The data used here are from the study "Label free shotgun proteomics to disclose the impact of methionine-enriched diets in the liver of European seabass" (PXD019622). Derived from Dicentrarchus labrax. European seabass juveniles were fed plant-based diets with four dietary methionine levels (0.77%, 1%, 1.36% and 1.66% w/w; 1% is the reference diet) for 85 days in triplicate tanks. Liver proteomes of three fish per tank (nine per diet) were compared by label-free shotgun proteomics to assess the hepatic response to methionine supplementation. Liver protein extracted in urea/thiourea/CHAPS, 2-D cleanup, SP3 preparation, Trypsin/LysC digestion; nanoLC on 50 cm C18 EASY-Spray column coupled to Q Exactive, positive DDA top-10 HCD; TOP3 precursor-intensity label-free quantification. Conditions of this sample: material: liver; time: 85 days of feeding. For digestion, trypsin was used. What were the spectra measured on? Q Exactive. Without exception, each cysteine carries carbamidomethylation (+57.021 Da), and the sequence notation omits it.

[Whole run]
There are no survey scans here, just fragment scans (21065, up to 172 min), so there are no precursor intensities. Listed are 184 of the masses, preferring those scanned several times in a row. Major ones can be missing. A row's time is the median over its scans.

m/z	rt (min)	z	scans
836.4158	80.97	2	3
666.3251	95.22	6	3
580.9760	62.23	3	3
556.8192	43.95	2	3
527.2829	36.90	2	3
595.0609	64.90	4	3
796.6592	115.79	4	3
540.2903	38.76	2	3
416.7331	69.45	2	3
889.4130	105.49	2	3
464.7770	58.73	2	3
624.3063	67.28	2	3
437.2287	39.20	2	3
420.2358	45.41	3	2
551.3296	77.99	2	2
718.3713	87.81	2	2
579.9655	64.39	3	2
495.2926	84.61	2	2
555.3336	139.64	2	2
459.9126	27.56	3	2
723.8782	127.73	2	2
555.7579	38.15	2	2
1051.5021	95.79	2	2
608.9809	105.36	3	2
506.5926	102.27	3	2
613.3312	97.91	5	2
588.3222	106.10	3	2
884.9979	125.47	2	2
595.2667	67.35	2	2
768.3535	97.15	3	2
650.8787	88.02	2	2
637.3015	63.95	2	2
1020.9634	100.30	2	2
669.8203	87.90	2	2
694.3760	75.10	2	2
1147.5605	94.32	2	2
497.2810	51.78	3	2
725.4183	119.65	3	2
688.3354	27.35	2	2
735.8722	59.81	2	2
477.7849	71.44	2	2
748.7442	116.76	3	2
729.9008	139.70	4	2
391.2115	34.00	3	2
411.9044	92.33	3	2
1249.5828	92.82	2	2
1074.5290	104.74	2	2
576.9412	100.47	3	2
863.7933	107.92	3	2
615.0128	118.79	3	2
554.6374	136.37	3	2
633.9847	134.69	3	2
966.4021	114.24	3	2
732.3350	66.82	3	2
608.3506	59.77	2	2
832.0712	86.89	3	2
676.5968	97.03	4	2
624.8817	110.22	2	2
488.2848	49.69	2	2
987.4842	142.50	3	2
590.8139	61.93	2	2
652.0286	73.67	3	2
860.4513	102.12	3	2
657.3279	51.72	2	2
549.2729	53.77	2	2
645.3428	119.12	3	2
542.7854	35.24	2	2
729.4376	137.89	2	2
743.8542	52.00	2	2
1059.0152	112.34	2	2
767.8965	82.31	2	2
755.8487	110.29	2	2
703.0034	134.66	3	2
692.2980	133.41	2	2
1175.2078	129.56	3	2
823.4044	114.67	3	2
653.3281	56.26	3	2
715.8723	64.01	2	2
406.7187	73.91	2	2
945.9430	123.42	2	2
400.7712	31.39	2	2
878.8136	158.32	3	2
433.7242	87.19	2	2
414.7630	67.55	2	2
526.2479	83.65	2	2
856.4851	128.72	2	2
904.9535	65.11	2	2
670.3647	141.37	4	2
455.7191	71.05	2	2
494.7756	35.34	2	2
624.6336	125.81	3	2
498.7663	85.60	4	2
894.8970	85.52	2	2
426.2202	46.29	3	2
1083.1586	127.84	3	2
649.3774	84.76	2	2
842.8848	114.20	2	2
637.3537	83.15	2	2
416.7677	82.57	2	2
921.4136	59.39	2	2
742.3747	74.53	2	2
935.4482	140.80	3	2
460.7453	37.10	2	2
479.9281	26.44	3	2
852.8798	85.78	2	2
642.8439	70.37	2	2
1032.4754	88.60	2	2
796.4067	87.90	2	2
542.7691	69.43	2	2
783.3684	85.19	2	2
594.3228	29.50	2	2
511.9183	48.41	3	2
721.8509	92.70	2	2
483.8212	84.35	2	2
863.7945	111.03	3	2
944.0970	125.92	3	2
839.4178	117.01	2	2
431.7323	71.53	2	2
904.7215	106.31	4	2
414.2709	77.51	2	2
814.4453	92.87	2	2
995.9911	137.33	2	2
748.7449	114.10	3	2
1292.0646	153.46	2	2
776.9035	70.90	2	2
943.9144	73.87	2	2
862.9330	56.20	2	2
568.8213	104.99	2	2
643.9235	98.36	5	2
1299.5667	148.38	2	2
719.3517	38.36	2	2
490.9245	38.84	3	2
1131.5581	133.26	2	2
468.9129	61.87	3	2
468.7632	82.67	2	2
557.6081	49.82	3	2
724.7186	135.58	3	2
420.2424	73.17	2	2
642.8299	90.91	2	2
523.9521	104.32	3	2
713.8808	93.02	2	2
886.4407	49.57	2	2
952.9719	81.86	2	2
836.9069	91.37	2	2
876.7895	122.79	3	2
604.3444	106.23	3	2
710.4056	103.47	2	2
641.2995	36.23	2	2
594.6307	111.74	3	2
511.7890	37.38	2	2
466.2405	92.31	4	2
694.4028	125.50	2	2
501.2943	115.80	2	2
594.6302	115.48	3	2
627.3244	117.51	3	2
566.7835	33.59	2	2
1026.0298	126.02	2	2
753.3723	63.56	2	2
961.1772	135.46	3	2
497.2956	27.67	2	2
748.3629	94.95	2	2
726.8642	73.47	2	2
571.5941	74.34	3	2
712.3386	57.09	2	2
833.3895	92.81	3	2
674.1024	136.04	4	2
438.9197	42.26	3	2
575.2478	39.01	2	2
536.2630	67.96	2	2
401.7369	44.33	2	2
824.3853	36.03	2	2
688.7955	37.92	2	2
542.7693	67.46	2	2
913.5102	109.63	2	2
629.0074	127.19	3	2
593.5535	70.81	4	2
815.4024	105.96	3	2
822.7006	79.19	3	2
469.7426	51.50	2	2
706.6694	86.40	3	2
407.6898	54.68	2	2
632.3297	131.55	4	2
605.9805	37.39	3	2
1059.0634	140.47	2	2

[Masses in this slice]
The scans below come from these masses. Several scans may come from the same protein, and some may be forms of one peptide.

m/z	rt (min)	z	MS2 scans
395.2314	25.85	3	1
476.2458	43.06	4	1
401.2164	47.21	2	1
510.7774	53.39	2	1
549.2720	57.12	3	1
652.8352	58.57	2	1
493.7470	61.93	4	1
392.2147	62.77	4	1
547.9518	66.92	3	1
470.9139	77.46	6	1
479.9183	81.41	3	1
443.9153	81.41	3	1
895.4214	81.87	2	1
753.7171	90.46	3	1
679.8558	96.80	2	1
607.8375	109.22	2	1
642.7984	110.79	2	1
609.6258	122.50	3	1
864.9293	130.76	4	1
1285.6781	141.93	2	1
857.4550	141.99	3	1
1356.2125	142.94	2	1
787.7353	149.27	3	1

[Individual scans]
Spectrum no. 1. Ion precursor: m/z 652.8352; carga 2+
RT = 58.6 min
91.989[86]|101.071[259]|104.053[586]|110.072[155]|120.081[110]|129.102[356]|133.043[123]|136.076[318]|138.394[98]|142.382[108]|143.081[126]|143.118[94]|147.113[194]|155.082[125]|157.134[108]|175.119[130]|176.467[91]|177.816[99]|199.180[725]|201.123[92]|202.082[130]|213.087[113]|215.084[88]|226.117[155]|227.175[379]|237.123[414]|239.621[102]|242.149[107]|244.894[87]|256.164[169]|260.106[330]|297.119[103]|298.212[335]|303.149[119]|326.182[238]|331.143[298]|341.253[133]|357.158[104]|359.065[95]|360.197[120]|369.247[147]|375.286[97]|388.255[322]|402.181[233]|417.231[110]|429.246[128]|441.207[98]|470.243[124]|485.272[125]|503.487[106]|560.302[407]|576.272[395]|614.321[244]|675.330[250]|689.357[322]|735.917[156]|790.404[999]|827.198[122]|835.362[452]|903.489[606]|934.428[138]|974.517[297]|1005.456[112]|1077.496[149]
Peak annotations:
175.119  y1
790.404  y7
903.489  y8
242.149  b2
402.181  b3
101.071  a1
133.043  imm. C(cam)
Leading candidate: QLCLESALSQR
Est. probability: 40%
Source protein: Dystonin (A0A8C4NX57), if the peptide is right

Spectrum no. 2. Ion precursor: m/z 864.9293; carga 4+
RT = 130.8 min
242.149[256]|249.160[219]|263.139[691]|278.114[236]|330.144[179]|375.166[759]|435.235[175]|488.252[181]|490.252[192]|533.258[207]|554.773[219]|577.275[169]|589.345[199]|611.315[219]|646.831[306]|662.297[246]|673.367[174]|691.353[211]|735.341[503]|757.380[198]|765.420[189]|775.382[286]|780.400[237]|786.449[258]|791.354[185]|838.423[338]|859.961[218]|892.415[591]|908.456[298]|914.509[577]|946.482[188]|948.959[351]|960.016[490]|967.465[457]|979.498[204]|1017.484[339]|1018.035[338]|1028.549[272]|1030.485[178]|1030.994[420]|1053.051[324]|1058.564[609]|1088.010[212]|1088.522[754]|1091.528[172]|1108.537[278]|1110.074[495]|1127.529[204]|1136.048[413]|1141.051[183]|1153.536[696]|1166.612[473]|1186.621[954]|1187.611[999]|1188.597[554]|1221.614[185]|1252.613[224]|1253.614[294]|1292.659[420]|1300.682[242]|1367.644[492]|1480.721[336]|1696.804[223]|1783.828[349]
Peak annotations:
691.353  y5
838.423  y6
967.465  y7
1153.536  y8
577.275  y8 2+
1252.613  y9
1367.644  y10
1480.721  y11
1696.804  y13
1783.828  y14
892.415  y14 2+
948.959  y15 2+
1030.485  y16 2+
1136.048  y18 2+
735.341  b7
1058.564  b10
1186.621  b11
1127.529  y18-NH3 2+
375.166  internal PNY
488.252  internal PNYL
673.367  internal PLDHPI
1030.994  y16 2+ 13C
1253.614  y9 13C
Leading candidate: SANPLDHPILQPNYLSTDIDVWEFRECVK
Est. probability: 99%
Source protein: Choline dehydrogenase (chdh, A0A8P4KQV1)

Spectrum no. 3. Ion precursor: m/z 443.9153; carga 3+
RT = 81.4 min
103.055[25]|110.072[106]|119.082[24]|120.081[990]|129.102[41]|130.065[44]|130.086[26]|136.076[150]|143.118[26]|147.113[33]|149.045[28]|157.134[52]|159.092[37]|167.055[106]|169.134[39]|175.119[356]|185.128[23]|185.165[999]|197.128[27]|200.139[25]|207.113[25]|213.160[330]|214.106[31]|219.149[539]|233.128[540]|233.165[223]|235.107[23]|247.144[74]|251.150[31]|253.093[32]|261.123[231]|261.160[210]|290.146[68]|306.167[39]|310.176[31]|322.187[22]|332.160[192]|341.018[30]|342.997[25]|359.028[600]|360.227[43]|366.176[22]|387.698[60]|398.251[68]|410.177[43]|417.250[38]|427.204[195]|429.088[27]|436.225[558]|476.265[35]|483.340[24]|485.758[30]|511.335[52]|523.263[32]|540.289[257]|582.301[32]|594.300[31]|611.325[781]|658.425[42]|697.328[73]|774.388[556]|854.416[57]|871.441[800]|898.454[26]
Peak annotations:
175.119  y1
290.146  y2
427.204  y3
214.106  y3 2+
540.289  y4
611.325  y5
306.167  y5 2+
774.388  y6
387.698  y6 2+
871.441  y7
436.225  y7 2+
485.758  y8 2+
213.160  b2
360.227  b3
410.177  y3-NH3
523.263  y4-NH3
594.300  y5-NH3
854.416  y7-NH3
185.165  a2
157.134  internal AL-CO
169.134  internal VP-CO
185.128  internal AL
197.128  internal VP
207.113  internal YA-CO
219.149  internal FV-CO
233.128  internal PY-CO
233.165  internal LF-CO
235.107  internal YA
247.144  internal FV
251.150  internal LH
253.093  internal HD
261.123  internal PY
261.160  internal LF
322.187  internal ALH
332.160  internal PYA
366.176  internal LHD
582.301  internal PYALH
697.328  internal PYALHD
110.072  imm. H
120.081  imm. F
136.076  imm. Y
Leading candidate: VLFVPYALHDR
Est. probability: 99%
Source protein: Alpha-aspartyl dipeptidase (si:dkey-69o16.5, A0A8C4EN86)

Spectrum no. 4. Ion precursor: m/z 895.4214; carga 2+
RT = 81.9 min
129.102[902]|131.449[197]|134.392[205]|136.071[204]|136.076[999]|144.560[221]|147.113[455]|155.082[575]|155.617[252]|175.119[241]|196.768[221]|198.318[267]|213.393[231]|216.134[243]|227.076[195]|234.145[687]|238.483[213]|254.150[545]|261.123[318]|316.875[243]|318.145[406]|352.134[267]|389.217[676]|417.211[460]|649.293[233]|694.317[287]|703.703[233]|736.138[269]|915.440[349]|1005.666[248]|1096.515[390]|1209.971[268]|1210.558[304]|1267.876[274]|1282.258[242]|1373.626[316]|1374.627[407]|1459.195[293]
Peak annotations:
147.113  y1
234.145  y2
1096.515  y9
1210.558  y10
1373.626  y11
261.123  b2
318.145  b3
417.211  b4
694.317  b6
129.102  y1-H2O
216.134  y2-H2O
915.440  y8-H2O
389.217  a4
254.150  internal PGV
136.076  imm. Y
1374.627  y11 13C
Leading candidate: YPGVYNYQVEDDISK
Est. probability: 99%
Source protein: NEDD8-activating enzyme E1 regulatory subunit (nae1, A0A8C4ICK4)

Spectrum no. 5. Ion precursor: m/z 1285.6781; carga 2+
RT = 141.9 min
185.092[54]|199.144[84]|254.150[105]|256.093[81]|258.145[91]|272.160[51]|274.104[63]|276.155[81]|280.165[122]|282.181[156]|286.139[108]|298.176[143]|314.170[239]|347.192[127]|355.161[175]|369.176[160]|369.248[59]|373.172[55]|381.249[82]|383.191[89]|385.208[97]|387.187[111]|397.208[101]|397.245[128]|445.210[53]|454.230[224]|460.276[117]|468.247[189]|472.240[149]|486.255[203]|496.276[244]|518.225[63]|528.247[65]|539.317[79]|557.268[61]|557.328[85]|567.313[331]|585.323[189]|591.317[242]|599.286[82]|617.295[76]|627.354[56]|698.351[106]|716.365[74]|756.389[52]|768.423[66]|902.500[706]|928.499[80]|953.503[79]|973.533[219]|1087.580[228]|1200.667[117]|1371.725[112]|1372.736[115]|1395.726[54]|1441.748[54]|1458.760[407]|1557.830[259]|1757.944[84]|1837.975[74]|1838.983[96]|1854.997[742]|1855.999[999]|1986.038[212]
Peak annotations:
276.155  y2
347.192  y3
460.276  y4
591.317  y5
902.500  y8
973.533  y9
1087.580  y10
1200.667  y11
1371.725  y13
1458.760  y14
1557.830  y15
1757.944  y17
1854.997  y18
1986.038  y19
199.144  b2
314.170  b3
385.208  b4
472.240  b5
585.323  b6
716.365  b7
258.145  y2-H2O
1837.975  y18-NH3
454.230  b5-H2O
567.313  b6-H2O
698.351  b7-H2O
557.328  a6
185.092  internal PS
254.150  internal ASI-H2O
256.093  internal DAS-H2O
272.160  internal ASI
274.104  internal DAS
280.165  internal PSI-H2O
286.139  internal VDA
298.176  internal PSI
373.172  internal VDAS
387.187  internal DASI
397.245  internal PSIV
445.210  internal MIAE
627.354  internal PTIMIA
1372.736  y13 13C
1838.983  y18-NH3 13C
1855.999  y18 13C
Leading candidate: VVDASIMPSIVSGNLNAPTIMIAEK
Est. probability: 99%
Source protein: Choline dehydrogenase (chdh, A0A8P4KQV1)

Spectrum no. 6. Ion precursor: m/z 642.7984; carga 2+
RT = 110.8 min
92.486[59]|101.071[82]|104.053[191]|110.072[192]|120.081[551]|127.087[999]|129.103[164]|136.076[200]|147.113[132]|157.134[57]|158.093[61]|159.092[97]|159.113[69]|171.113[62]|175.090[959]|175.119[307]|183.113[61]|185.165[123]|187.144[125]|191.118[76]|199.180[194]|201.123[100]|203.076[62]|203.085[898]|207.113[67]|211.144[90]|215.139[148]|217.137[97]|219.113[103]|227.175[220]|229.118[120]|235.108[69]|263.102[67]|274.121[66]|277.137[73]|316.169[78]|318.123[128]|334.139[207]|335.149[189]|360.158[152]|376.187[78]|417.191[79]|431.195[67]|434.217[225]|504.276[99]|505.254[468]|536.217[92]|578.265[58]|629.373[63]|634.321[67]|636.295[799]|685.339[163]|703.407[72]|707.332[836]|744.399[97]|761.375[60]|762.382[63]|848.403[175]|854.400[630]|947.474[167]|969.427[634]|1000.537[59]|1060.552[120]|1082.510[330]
Peak annotations:
175.119  y1
335.149  y2
434.217  y3
505.254  y4
636.295  y5
707.332  y6
854.400  y7
969.427  y8
1082.510  y9
203.085  b2
316.169  b3
431.195  b4
578.265  b5
158.093  y1-NH3
318.123  y2-NH3
417.191  y3-NH3
175.090  a2
171.113  internal AV
191.118  internal FA-CO
201.123  internal LD-CO
219.113  internal FA
229.118  internal LD
235.108  internal DF-CO
263.102  internal DF
274.121  internal AMA
334.139  internal DFA
360.158  internal MLD
376.187  internal LDF
104.053  imm. M
120.081  imm. F
Leading candidate: AMLDFAMAVCR
Est. probability: 99%
Source protein: Carboxymuconolactone decarboxylase-like domain-containing protein (si:ch211-175m2.5, A0A8C4F960)

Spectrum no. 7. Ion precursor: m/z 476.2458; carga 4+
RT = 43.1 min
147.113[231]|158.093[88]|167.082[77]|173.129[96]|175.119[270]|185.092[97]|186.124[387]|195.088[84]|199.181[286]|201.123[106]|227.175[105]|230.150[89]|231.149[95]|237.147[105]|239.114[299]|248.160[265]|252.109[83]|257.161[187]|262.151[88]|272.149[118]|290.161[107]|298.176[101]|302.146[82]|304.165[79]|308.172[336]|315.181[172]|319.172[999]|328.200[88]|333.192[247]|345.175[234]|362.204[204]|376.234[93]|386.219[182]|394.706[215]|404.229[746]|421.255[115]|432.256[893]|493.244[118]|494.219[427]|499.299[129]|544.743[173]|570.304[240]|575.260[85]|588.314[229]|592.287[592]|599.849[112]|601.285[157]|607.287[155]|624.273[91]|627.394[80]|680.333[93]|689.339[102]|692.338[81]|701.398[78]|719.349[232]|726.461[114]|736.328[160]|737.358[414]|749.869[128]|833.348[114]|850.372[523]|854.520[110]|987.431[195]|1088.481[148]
Peak annotations:
147.113  y1
248.160  y2
362.204  y3
493.244  y4
607.287  y5
736.328  y6
850.372  y7
987.431  y8
494.219  y8 2+
1088.481  y9
544.743  y9 2+
601.285  y10 2+
749.869  y13 2+
257.161  b3
404.229  b4
588.314  b6
701.398  b7
230.150  y2-H2O
345.175  y3-NH3
833.348  y7-NH3
692.338  y12-H2O 2+
386.219  b4-H2O
570.304  b6-H2O
376.234  a4
167.082  internal PS-H2O
173.129  internal SL-CO
185.092  internal PS
186.124  internal GK
201.123  internal SL
239.114  internal TH
252.109  internal HN
298.176  internal PSL
333.192  internal GKF
Leading candidate: AGKFPSLLTHNENMNTK
Est. probability: 99%
Source protein: Ribosomal protein (rpl10a, A0A8C4GSZ2)
Apparently also in the isolation window: ILSGTVQVKPNIR (3+), giving y1 175.119, b2 227.175, y4 499.299, y5 627.394, y6 726.461, y7 854.520

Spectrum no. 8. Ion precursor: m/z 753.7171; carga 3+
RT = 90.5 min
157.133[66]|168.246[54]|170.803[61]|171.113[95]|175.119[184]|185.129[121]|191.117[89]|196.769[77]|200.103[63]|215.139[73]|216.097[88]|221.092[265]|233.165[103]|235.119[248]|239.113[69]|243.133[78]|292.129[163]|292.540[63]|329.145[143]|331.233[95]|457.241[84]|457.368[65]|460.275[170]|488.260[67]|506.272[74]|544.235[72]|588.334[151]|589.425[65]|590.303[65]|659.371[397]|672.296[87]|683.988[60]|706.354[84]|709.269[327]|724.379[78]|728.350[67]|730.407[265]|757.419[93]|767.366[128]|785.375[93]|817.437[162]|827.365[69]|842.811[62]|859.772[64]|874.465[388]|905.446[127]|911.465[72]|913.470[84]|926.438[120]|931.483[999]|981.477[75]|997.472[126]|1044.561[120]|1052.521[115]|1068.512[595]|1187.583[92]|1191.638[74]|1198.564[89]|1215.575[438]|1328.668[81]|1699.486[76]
Peak annotations:
331.233  y3
460.275  y4
588.334  y5
659.371  y6
730.407  y7
817.437  y8
874.465  y9
931.483  y10
1044.561  y11
1191.638  y12
221.092  b2
292.129  b3
827.365  b8
926.438  b9
997.472  b10
1068.512  b11
1215.575  b12
1328.668  b13
913.470  y10-H2O
457.241  y10-H2O 2+
1187.583  a12
157.133  internal AI-CO
171.113  internal VA
185.129  internal AI
200.103  internal AQ
216.097  internal GSA
235.119  internal PH
239.113  internal HT
329.145  internal AQE
506.272  internal PHTVA
Leading candidate: YGAAEPHTVAAFLGGSAAQEAIK
Est. probability: 99%
Source protein: NEDD8-activating enzyme E1 regulatory subunit (nae1, A0A8C4ICK4)

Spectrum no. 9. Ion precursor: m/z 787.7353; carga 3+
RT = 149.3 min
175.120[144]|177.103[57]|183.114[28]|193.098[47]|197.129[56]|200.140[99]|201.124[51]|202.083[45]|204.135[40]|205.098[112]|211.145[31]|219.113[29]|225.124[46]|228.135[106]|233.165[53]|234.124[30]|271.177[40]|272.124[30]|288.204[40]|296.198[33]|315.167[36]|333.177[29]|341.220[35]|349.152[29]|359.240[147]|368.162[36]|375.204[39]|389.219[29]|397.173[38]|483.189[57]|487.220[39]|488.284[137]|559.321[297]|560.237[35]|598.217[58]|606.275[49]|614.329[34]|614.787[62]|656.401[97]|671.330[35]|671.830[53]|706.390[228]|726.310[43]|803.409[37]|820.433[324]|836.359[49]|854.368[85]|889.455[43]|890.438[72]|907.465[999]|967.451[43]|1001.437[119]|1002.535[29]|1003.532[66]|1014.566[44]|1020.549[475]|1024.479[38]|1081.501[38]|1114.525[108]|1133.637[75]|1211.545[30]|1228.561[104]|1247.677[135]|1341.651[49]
Peak annotations:
175.120  y1
288.204  y2
359.240  y3
488.284  y4
559.321  y5
706.390  y6
820.433  y7
907.465  y8
1020.549  y9
1133.637  y10
1247.677  y11
205.098  b2
368.162  b3
483.189  b4
598.217  b5
726.310  b6
854.368  b7
1001.437  b8
1114.525  b9
1228.561  b10
614.787  b10 2+
1341.651  b11
671.330  b11 2+
271.177  y2-NH3
803.409  y7-NH3
889.455  y8-H2O
890.438  y8-NH3
1002.535  y9-H2O
1003.532  y9-NH3
836.359  b7-H2O
1211.545  b10-NH3
606.275  b10-NH3 2+
177.103  a2
183.114  internal LS-H2O
200.140  internal LN-CO
201.124  internal LS
202.083  internal SN
219.113  internal FA
228.135  internal LN
272.124  internal AEA
315.167  internal LSN
341.220  internal LNL
349.152  internal SNF
375.204  internal FLN
389.219  internal QFL
671.830  b11 2+ 13C
Leading candidate: FGYDDKQFLNLLSNFAEALR
Est. probability: 75%

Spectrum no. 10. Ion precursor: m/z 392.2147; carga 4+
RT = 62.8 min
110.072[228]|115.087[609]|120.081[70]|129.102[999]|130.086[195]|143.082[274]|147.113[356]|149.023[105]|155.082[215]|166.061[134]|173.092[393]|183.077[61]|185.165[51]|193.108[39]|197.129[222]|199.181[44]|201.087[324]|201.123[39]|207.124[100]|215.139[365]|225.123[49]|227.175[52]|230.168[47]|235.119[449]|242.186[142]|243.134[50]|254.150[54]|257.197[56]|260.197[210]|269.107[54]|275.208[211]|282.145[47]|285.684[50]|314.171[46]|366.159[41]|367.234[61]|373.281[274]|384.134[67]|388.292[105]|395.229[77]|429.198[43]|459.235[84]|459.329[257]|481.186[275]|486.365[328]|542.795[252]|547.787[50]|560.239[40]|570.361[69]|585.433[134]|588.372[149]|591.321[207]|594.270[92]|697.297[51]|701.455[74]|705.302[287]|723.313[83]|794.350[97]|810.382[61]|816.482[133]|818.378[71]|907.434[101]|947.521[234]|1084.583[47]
Peak annotations:
147.113  y1
275.208  y2
388.292  y3
459.329  y4
230.168  y4 2+
588.372  y5
701.455  y6
816.482  y7
947.521  y8
1084.583  y9
542.795  y9 2+
591.321  y10 2+
143.082  b2
129.102  y1-H2O
130.086  y1-NH3
257.197  y2-H2O
570.361  y5-H2O
285.684  y5-H2O 2+
115.087  a2
314.171  internal AEL
366.159  internal PHM
384.134  internal HMD
429.198  internal DIEA
481.186  internal PHMD
594.270  internal PHMDI
723.313  internal PHMDIE
110.072  imm. H
Leading candidate: AAELPHMDIEALKK
Est. probability: 99%
Source protein: Ribosomal protein (rpl10a, A0A8C4GSZ2)

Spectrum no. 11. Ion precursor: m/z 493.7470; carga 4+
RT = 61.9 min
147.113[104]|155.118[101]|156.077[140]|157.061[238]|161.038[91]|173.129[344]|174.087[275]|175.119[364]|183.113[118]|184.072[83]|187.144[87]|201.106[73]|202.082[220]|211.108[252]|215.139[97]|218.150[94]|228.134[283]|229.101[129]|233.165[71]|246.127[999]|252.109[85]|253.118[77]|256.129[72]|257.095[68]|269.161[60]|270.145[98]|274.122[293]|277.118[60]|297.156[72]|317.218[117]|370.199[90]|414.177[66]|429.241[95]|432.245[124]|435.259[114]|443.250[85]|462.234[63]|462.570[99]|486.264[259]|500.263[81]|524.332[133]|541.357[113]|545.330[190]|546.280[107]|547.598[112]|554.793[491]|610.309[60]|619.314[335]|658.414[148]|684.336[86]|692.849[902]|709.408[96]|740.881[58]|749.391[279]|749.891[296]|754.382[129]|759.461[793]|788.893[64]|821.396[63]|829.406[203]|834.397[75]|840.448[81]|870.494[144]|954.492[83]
Peak annotations:
175.119  y1
541.357  y4
429.241  y7 2+
486.264  y8 2+
554.793  y9 2+
370.199  y9 3+
619.314  y10 2+
692.849  y11 2+
462.234  y11 3+
749.391  y12 2+
829.406  y13 2+
202.082  b2
524.332  y4-NH3
709.408  y6-NH3
840.448  y7-NH3
954.492  y8-NH3
546.280  y9-NH3 2+
610.309  y10-H2O 2+
684.336  y11-NH3 2+
740.881  y12-NH3 2+
184.072  b2-H2O
297.156  b3-H2O
174.087  a2
246.127  internal IC-CO
252.109  internal HN
274.122  internal IC
277.118  internal FE
414.177  internal FEH
462.570  y11 3+ 13C
749.891  y12 2+ 13C
Leading candidate: NSICIFEHNMGQPLRR
Est. probability: 99%
Source protein: Amine oxidase (aoc2, A0A8C4DNA7)

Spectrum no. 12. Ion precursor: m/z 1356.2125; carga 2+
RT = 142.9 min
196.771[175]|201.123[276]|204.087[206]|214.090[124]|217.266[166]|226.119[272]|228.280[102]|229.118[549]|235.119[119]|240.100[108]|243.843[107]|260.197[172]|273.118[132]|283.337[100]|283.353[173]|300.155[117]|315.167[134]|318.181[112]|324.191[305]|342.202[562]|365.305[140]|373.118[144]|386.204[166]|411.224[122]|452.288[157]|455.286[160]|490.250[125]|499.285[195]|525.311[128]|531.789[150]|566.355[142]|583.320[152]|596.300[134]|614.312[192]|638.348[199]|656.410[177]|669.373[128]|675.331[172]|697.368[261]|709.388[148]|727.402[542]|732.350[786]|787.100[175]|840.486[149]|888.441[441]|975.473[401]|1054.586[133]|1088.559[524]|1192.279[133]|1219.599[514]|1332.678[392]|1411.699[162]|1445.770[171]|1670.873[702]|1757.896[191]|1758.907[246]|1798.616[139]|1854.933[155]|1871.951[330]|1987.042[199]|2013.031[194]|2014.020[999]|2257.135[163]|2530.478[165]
Peak annotations:
260.197  y2
490.250  y4
675.331  y6
732.350  y7
888.441  y9
975.473  y10
1088.559  y11
1219.599  y12
1332.678  y13
1445.770  y14
1670.873  y16
1757.896  y17
1871.951  y18
2257.135  y23
229.118  b2
342.202  b3
455.286  b4
727.402  b8
840.486  b9
1854.933  y18-NH3
324.191  b3-H2O
638.348  b7-H2O
709.388  b8-H2O
201.123  a2
226.119  internal PQ
273.118  internal SGGA
315.167  internal INS
386.204  internal AINS
452.288  internal PQLL
1758.907  y17 13C
Leading candidate: EVILSGGAINSPQLLMLSGVGNADDLK
Est. probability: 99%
Source protein: Choline dehydrogenase (chdh, A0A8P4KQV1)

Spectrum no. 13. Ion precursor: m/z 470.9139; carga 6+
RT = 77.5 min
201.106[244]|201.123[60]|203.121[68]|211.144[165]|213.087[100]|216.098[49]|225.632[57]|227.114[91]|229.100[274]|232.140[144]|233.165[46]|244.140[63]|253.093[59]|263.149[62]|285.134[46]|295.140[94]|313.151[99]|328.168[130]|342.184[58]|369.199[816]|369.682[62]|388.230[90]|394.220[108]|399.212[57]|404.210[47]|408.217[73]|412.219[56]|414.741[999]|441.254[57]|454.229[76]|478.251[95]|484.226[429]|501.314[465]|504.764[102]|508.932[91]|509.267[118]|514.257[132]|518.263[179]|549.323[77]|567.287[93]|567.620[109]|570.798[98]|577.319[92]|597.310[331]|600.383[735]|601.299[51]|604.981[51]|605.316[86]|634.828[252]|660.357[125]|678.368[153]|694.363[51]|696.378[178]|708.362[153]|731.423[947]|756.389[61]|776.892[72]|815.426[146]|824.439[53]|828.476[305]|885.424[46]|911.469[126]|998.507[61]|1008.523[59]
Peak annotations:
232.140  y2
369.199  y3
484.226  y4
597.310  y5
696.378  y6
824.439  y7
911.469  y8
1008.523  y9
504.764  y9 2+
244.140  b2
478.251  b4
577.319  b5
678.368  b6
815.426  b7
408.217  b7 2+
514.257  b9 2+
570.798  b10 2+
634.828  b11 2+
708.362  b12 2+
776.892  b13 2+
518.263  b13 3+
567.287  b14 3+
604.981  b15 3+
404.210  y7-NH3 2+
694.363  y12-H2O 2+
227.114  b2-NH3
660.357  b6-H2O
399.212  b7-H2O 2+
549.323  a5
201.123  internal VT
211.144  internal LP
213.087  internal PD
216.098  internal SQ
253.093  internal DH
285.134  internal FH
295.140  internal PSQ-H2O
313.151  internal PSQ
412.219  internal PSQV
454.229  internal PDIQ
601.299  internal PDIQF
567.620  b14 3+ 13C
605.316  b15 3+ 13C
Leading candidate: SRPHVTHPDIQFHFLPSQVIDHGR
Est. probability: 99%
Source protein: Choline dehydrogenase (chdh, A0A8P4KQV1)

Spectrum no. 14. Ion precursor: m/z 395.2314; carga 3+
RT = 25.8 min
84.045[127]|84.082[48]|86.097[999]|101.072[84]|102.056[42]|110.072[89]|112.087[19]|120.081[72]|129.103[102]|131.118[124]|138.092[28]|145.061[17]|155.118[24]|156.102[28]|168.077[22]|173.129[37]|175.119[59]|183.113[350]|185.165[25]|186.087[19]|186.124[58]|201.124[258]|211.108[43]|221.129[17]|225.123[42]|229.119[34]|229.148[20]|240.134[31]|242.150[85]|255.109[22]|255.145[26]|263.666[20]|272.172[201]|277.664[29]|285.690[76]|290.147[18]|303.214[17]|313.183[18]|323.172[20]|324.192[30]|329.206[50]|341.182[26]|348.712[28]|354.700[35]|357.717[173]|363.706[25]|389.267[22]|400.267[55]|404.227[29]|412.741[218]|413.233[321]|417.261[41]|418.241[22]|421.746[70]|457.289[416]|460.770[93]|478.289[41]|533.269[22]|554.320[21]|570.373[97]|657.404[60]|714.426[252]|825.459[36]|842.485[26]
Peak annotations:
175.119  y1
272.172  y2
400.267  y3
457.289  y4
229.148  y4 2+
570.373  y5
285.690  y5 2+
657.404  y6
329.206  y6 2+
714.426  y7
357.717  y7 2+
842.485  y8
421.746  y8 2+
478.289  y9 2+
229.119  b2
255.145  y2-NH3
348.712  y7-H2O 2+
825.459  y8-NH3
412.741  y8-H2O 2+
413.233  y8-NH3 2+
211.108  b2-H2O
324.192  b3-H2O
102.056  a1
201.124  a2
145.061  internal GS
186.087  internal QG
186.124  internal GK
242.150  internal LQ
84.045  imm. E-H2O
84.082  imm. K-NH3
86.097  imm. L/I
101.072  imm. Q
112.087  imm. R-NH3
Leading candidate: EVLQGSLGKPR
Est. probability: 99%
Source protein: Ribosomal protein (rpl10a, A0A8C4GSZ2)
Apparently also in the isolation window: RLFHATFATDDRK (4+), giving y2 303.214, b3 417.261, y3 418.241, y4 533.269, b4 554.320

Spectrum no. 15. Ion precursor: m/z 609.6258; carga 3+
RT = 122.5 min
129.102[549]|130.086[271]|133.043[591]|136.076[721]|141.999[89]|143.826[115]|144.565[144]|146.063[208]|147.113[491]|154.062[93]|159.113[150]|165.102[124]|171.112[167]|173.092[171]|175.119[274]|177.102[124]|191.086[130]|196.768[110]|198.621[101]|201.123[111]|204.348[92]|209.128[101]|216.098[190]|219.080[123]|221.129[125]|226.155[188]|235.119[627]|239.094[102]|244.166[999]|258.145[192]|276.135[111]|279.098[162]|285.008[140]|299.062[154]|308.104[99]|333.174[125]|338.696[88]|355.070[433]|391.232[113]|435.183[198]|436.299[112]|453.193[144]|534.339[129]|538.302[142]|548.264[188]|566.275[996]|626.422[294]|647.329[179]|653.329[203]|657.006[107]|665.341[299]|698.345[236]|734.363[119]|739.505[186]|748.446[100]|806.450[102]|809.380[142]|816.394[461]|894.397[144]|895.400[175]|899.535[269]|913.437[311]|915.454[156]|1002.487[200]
Peak annotations:
147.113  y1
244.166  y2
391.232  y3
538.302  y4
653.329  y5
816.394  y6
915.454  y7
1002.487  y8
235.119  b2
453.193  b4
566.275  b5
665.341  b6
333.174  b6 2+
129.102  y1-H2O
130.086  y1-NH3
226.155  y2-H2O
435.183  b4-H2O
548.264  b5-H2O
647.329  b6-H2O
894.397  b8-H2O
191.086  internal SM-CO
219.080  internal SM
279.098  internal YD
133.043  imm. C(cam)
136.076  imm. Y
Leading candidate: HPSMLVCSVYDFFPK
Est. probability: 99%
Source protein: MHC class II antigen beta chain (Dila-DAB, Q06KA9)

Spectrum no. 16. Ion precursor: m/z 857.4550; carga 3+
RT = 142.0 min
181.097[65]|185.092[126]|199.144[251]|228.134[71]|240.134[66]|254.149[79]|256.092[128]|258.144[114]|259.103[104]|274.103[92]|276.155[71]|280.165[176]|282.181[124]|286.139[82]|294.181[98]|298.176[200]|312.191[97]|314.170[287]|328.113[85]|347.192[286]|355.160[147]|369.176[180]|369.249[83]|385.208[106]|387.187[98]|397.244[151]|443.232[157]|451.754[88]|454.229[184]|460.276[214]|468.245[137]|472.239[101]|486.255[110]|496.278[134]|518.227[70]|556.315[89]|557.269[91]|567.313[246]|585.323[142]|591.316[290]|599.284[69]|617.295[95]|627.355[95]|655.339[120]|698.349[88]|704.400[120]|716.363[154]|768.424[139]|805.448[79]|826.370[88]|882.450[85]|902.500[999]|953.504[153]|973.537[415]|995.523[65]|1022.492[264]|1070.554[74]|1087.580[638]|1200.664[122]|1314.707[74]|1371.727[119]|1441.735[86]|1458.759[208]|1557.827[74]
The same neutral mass as scan 5, at another charge and at about the same time. The peaks in common include that scan's y5, y8, y9, y10, y11, y13, y14 and y15.
Peak annotations:
276.155  y2
347.192  y3
460.276  y4
591.316  y5
704.400  y6
805.448  y7
902.500  y8
451.754  y8 2+
973.537  y9
1087.580  y10
1200.664  y11
1314.707  y12
1371.727  y13
1458.759  y14
1557.827  y15
199.144  b2
314.170  b3
385.208  b4
472.239  b5
585.323  b6
716.363  b7
258.144  y2-H2O
1070.554  y10-NH3
1441.735  y14-NH3
454.229  b5-H2O
567.313  b6-H2O
698.349  b7-H2O
995.523  b10-H2O
185.092  internal PS
228.134  internal NL
256.092  internal DAS-H2O
259.103  internal SGN
274.103  internal DAS
280.165  internal PSI-H2O
286.139  internal VDA
294.181  internal PTI-H2O
298.176  internal PSI
312.191  internal PTI
387.187  internal DASI
397.244  internal PSIV
443.232  internal PTIM
556.315  internal PTIMI
627.355  internal PTIMIA
Leading candidate: VVDASIMPSIVSGNLNAPTIMIAEK
Est. probability: 99%
Source protein: Choline dehydrogenase (chdh, A0A8P4KQV1)

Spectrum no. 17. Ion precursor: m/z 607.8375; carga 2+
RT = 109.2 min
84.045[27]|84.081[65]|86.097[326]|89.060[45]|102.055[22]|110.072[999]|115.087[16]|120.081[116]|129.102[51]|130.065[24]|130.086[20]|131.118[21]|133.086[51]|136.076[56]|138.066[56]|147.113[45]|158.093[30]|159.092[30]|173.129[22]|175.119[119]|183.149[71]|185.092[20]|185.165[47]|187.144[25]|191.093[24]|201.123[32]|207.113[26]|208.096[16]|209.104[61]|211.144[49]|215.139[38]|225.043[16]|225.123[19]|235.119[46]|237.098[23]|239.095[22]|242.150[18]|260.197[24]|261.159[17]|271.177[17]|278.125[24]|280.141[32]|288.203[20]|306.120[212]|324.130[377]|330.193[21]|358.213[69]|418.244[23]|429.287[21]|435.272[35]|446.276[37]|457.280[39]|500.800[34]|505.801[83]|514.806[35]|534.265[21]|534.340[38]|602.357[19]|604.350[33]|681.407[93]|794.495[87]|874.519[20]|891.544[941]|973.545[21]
Peak annotations:
175.119  y1
288.203  y2
435.272  y3
534.340  y4
681.407  y5
794.495  y6
891.544  y7
446.276  y7 2+
514.806  y8 2+
324.130  b3
534.265  b5
158.093  y1-NH3
271.177  y2-NH3
418.244  y3-NH3
874.519  y7-NH3
306.120  b3-H2O
183.149  internal PL-CO
209.104  internal AH
211.144  internal PL
235.119  internal HP
261.159  internal LF
358.213  internal PLF
457.280  internal PLFV
604.350  internal PLFVF
86.097  imm. L/I
110.072  imm. H
120.081  imm. F
Leading candidate: DAHPLFVFLR
Est. probability: 99%
Source protein: Glutathione peroxidase (A0A8P4G275)

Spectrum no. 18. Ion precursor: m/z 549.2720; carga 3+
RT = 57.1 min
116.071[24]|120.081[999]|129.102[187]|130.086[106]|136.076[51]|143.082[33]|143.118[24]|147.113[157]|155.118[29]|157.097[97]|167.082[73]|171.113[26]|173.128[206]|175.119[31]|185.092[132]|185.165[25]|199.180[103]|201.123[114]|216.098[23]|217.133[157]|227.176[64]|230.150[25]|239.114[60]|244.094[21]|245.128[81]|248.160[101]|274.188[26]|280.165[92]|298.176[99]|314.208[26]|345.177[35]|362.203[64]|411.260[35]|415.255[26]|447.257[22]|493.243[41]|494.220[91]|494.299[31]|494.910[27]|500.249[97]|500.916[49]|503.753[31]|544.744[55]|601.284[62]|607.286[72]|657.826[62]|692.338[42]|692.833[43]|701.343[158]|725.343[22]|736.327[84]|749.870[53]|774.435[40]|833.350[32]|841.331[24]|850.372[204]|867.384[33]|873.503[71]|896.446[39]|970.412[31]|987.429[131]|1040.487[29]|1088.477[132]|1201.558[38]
Compared with scan 7, this peptide measures about 256.16 Da lighter. Shared peaks include scan 7's y6, y7, y8, y8 2+, y9, y9 2+, y10 2+ and y13 2+.
Peak annotations:
147.113  y1
248.160  y2
362.203  y3
493.243  y4
607.286  y5
736.327  y6
850.372  y7
987.429  y8
494.220  y8 2+
1088.477  y9
544.744  y9 2+
1201.558  y10
601.284  y10 2+
657.826  y11 2+
701.343  y12 2+
749.870  y13 2+
500.249  y13 3+
245.128  b2
129.102  y1-H2O
130.086  y1-NH3
230.150  y2-H2O
116.071  y2-NH3 2+
345.177  y3-NH3
833.350  y7-NH3
970.412  y8-NH3
692.338  y12-H2O 2+
692.833  y12-NH3 2+
217.133  a2
157.097  internal PS-CO
167.082  internal PS-H2O
173.128  internal SL-CO
185.092  internal PS
199.180  internal LL-CO
201.123  internal SL
216.098  internal NT
227.176  internal LL
239.114  internal TH
244.094  internal NE
280.165  internal PSL-H2O
298.176  internal PSL
314.208  internal SLL
411.260  internal PSLL
415.255  internal SLLT
120.081  imm. F
Leading candidate: FPSLLTHNENMNTK
Est. probability: 99%
Source protein: Ribosomal protein (rpl10a, A0A8C4GSZ2)

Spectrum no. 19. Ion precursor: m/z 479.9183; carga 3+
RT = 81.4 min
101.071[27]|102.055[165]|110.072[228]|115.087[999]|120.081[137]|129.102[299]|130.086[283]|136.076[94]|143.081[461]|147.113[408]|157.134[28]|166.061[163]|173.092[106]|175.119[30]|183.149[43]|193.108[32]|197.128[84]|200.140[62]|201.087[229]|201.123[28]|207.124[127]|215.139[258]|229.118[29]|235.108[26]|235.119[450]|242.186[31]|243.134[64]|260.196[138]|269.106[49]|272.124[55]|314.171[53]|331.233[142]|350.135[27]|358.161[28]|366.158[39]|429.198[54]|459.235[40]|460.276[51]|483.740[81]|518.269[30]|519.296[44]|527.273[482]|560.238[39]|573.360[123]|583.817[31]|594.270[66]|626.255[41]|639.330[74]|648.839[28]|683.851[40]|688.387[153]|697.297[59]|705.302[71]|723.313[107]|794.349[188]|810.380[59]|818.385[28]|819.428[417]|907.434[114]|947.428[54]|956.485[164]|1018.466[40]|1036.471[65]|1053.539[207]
Compared with scan 10, this peptide measures about 128.10 Da lighter. Recurring here: scan 10's b2 and y1. Shifted by that mass: that scan's y3 to 260.196 (y2 here), y4 to 331.233 (y3 here), y5 to 460.276 (y4 here), y6 to 573.360 (y5 here), y7 to 688.387 (y6 here).
Peak annotations:
147.113  y1
260.196  y2
331.233  y3
460.276  y4
573.360  y5
688.387  y6
819.428  y7
956.485  y8
1053.539  y9
527.273  y9 2+
583.817  y10 2+
683.851  y12 2+
143.081  b2
272.124  b3
129.102  y1-H2O
130.086  y1-NH3
242.186  y2-H2O
518.269  y9-H2O 2+
639.330  y11-H2O 2+
115.087  a2
173.092  internal AE-CO
201.087  internal AE
201.123  internal DI-CO
207.124  internal PH-CO
215.139  internal EL-CO
229.118  internal DI
235.119  internal PH
243.134  internal EL
269.106  internal HM
314.171  internal AEL
358.161  internal DIE
366.158  internal PHM
429.198  internal DIEA
594.270  internal PHMDI
723.313  internal PHMDIE
102.055  imm. E
110.072  imm. H
Leading candidate: AAELPHMDIEALK
Est. probability: 99%
Source protein: Ribosomal protein (rpl10a, A0A8C4GSZ2)

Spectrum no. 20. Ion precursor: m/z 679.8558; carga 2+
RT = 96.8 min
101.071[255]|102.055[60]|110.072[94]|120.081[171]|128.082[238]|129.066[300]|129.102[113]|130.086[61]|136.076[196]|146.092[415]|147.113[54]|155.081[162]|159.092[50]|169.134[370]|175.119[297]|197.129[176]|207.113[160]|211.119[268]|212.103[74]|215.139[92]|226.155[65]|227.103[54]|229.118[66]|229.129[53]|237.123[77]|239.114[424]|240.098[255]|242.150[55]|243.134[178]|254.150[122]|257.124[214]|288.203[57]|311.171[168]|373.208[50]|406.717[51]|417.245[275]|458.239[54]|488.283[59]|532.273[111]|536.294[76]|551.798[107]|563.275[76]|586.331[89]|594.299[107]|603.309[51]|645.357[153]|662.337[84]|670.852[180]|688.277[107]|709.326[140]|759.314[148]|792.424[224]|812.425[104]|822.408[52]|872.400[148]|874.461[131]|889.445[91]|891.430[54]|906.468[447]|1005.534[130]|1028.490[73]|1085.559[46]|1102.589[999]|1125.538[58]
Peak annotations:
175.119  y1
417.245  y3
532.273  y4
645.357  y5
792.424  y6
906.468  y7
1005.534  y8
1102.589  y9
551.798  y9 2+
257.124  b2
889.445  y7-NH3
1085.559  y9-NH3
239.114  b2-H2O
240.098  b2-NH3
101.071  a1
229.129  a2
670.852  p-H2O 2+
169.134  internal PV-CO
197.129  internal PV
215.139  internal LE-CO
229.118  internal LD
243.134  internal LE
311.171  internal PVN
458.239  internal PVNF
102.055  imm. E
120.081  imm. F
Leading candidate: QQPVNFLDLER
Est. probability: 99%
Source protein: Arylsulfatase A (arsa, A0A8C4NTJ8)

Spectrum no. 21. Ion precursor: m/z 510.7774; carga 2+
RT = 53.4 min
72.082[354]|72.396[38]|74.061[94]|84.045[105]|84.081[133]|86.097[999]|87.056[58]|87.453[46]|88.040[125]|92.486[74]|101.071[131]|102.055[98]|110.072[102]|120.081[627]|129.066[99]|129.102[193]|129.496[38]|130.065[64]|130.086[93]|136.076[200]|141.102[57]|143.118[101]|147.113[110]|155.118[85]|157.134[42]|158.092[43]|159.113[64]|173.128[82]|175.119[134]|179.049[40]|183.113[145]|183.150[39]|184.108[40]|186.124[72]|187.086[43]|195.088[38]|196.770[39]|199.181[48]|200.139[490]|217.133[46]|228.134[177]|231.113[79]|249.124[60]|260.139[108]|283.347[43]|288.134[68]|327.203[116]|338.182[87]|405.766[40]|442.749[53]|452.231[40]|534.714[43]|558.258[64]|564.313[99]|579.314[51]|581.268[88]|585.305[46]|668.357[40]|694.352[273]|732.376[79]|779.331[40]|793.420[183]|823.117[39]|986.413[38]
Peak annotations:
175.119  y1
338.182  y2
581.268  y4
694.352  y5
793.420  y6
228.134  b2
327.203  b3
158.092  y1-NH3
87.056  a1
200.139  a2
72.082  imm. V
84.045  imm. E-H2O
86.097  imm. L/I
102.055  imm. E
136.076  imm. Y
Leading candidate: NLVLNEYR
Est. probability: 98%
Source protein: Polyribonucleotide nucleotidyltransferase 1, mitochondrial (LOC127379393, A0A8P4GA33)

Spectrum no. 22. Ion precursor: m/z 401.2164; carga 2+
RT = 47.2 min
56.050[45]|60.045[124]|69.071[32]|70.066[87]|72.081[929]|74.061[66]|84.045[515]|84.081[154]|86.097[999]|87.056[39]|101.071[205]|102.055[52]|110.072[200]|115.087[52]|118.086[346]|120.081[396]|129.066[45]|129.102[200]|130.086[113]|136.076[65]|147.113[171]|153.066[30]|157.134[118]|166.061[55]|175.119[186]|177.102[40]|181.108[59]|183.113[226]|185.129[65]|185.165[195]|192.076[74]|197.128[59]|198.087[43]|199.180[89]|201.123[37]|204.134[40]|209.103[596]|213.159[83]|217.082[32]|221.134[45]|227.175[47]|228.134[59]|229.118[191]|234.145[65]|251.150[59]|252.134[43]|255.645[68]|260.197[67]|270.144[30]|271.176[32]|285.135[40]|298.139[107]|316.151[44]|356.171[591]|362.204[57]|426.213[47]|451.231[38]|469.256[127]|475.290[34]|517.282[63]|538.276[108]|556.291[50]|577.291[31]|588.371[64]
Peak annotations:
118.086  y1
209.103  b2
356.171  b3
469.256  b4
556.291  b5
228.134  y2-H2O
229.118  y2-NH3
316.151  y3-NH3
538.276  b5-H2O
181.108  a2
183.113  internal LS-H2O
201.123  internal LS
285.135  internal HF
60.045  imm. S
72.081  imm. V
84.045  imm. Q-NH3
86.097  imm. L/I
101.071  imm. Q
110.072  imm. H
120.081  imm. F
Leading candidate: AHFLSQV
Est. probability: 65%
Source protein: Methionine aminopeptidase (metap1, A0A8P4KGT7), if the peptide is right

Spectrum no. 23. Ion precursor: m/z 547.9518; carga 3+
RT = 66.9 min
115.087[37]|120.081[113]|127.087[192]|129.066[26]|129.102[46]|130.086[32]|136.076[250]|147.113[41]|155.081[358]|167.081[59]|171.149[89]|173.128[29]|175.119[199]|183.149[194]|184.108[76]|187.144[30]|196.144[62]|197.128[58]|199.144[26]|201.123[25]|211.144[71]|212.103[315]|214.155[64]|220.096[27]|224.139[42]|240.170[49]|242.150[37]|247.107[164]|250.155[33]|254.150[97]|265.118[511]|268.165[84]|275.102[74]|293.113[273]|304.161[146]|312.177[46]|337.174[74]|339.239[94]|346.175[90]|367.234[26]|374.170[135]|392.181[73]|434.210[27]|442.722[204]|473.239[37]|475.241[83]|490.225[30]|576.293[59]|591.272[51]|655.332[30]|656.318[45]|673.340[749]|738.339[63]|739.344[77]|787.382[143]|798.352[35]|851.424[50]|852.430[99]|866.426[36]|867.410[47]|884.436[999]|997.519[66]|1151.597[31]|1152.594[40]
Peak annotations:
175.119  y1
312.177  y2
475.241  y3
576.293  y4
673.340  y5
337.174  y5 2+
787.382  y6
884.436  y7
442.722  y7 2+
997.519  y8
1151.597  y10
293.113  b2
392.181  b3
655.332  y5-H2O
656.318  y5-NH3
866.426  y7-H2O
867.410  y7-NH3
434.210  y7-NH3 2+
275.102  b2-H2O
374.170  b3-H2O
473.239  b4-H2O
265.118  a2
127.087  internal GP-CO
155.081  internal GP
171.149  internal VV-CO
183.149  internal PL-CO
184.108  internal PN-CO
199.144  internal VV
211.144  internal PL
212.103  internal PN
254.150  internal VGP
268.165  internal GPL
367.234  internal VGPL
136.076  imm. Y
1152.594  y10 13C
Leading candidate: EYVVGPLPNPTYHR
Est. probability: 99%
Source protein: Amine oxidase (aoc2, A0A8C4DNA7)

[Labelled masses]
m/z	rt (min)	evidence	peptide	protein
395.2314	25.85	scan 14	EVLQGSLGKPR	rpl10a
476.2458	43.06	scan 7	AGKFPSLLTHNENMNTK	rpl10a
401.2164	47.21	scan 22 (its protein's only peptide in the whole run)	AHFLSQV (uncertain)	metap1, if the peptide is right (rests on one peptide)
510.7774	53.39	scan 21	NLVLNEYR	Polyribonucleotide nucleotidyltransferase 1, mitochondrial (A0A8P4GA33)
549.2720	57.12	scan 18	FPSLLTHNENMNTK	rpl10a
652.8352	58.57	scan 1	QLCLESALSQR (only a guess)	Dystonin (A0A8C4NX57), if the peptide is right
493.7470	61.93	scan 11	NSICIFEHNMGQPLRR	aoc2
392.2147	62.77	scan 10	AAELPHMDIEALKK	rpl10a
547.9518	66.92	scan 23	EYVVGPLPNPTYHR	aoc2
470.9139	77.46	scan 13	SRPHVTHPDIQFHFLPSQVIDHGR	chdh
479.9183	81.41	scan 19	AAELPHMDIEALK	rpl10a
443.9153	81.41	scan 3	VLFVPYALHDR	si:dkey-69o16.5
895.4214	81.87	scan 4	YPGVYNYQVEDDISK	nae1
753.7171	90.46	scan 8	YGAAEPHTVAAFLGGSAAQEAIK	nae1
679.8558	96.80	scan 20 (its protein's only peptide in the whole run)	QQPVNFLDLER	arsa (rests on one peptide)
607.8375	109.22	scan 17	DAHPLFVFLR	Glutathione peroxidase (A0A8P4G275)
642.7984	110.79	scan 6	AMLDFAMAVCR	si:ch211-175m2.5
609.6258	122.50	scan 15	HPSMLVCSVYDFFPK	Dila-DAB
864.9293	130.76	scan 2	SANPLDHPILQPNYLSTDIDVWEFRECVK	chdh
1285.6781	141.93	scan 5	VVDASIMPSIVSGNLNAPTIMIAEK	chdh
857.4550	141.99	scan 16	VVDASIMPSIVSGNLNAPTIMIAEK	chdh
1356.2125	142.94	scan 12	EVILSGGAINSPQLLMLSGVGNADDLK	chdh
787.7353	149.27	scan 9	FGYDDKQFLNLLSNFAEALR (uncertain)	-

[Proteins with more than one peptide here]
- Scans 2, 5, 12, 13 and 16: 4 peptides of Choline dehydrogenase (chdh, A0A8P4KQV1). These scans cover residues 321-347, 419-442, 469-497 and 572-596 of its 624 residues.
- Scans 4 and 8: 2 peptides of NEDD8-activating enzyme E1 regulatory subunit (nae1, A0A8C4ICK4). These scans cover residues 441-455 and 484-506 of its 591 residues.
- Scans 7, 10, 14, 18 and 19: 5 peptides of Ribosomal protein (rpl10a, A0A8C4GSZ2). These scans cover residues 15-25, 78-91 and 130-146 of its 216 residues.
- Scans 11 and 23: 2 peptides of Amine oxidase (aoc2, A0A8C4DNA7). These scans cover residues 132-145 and 414-429 of its 754 residues.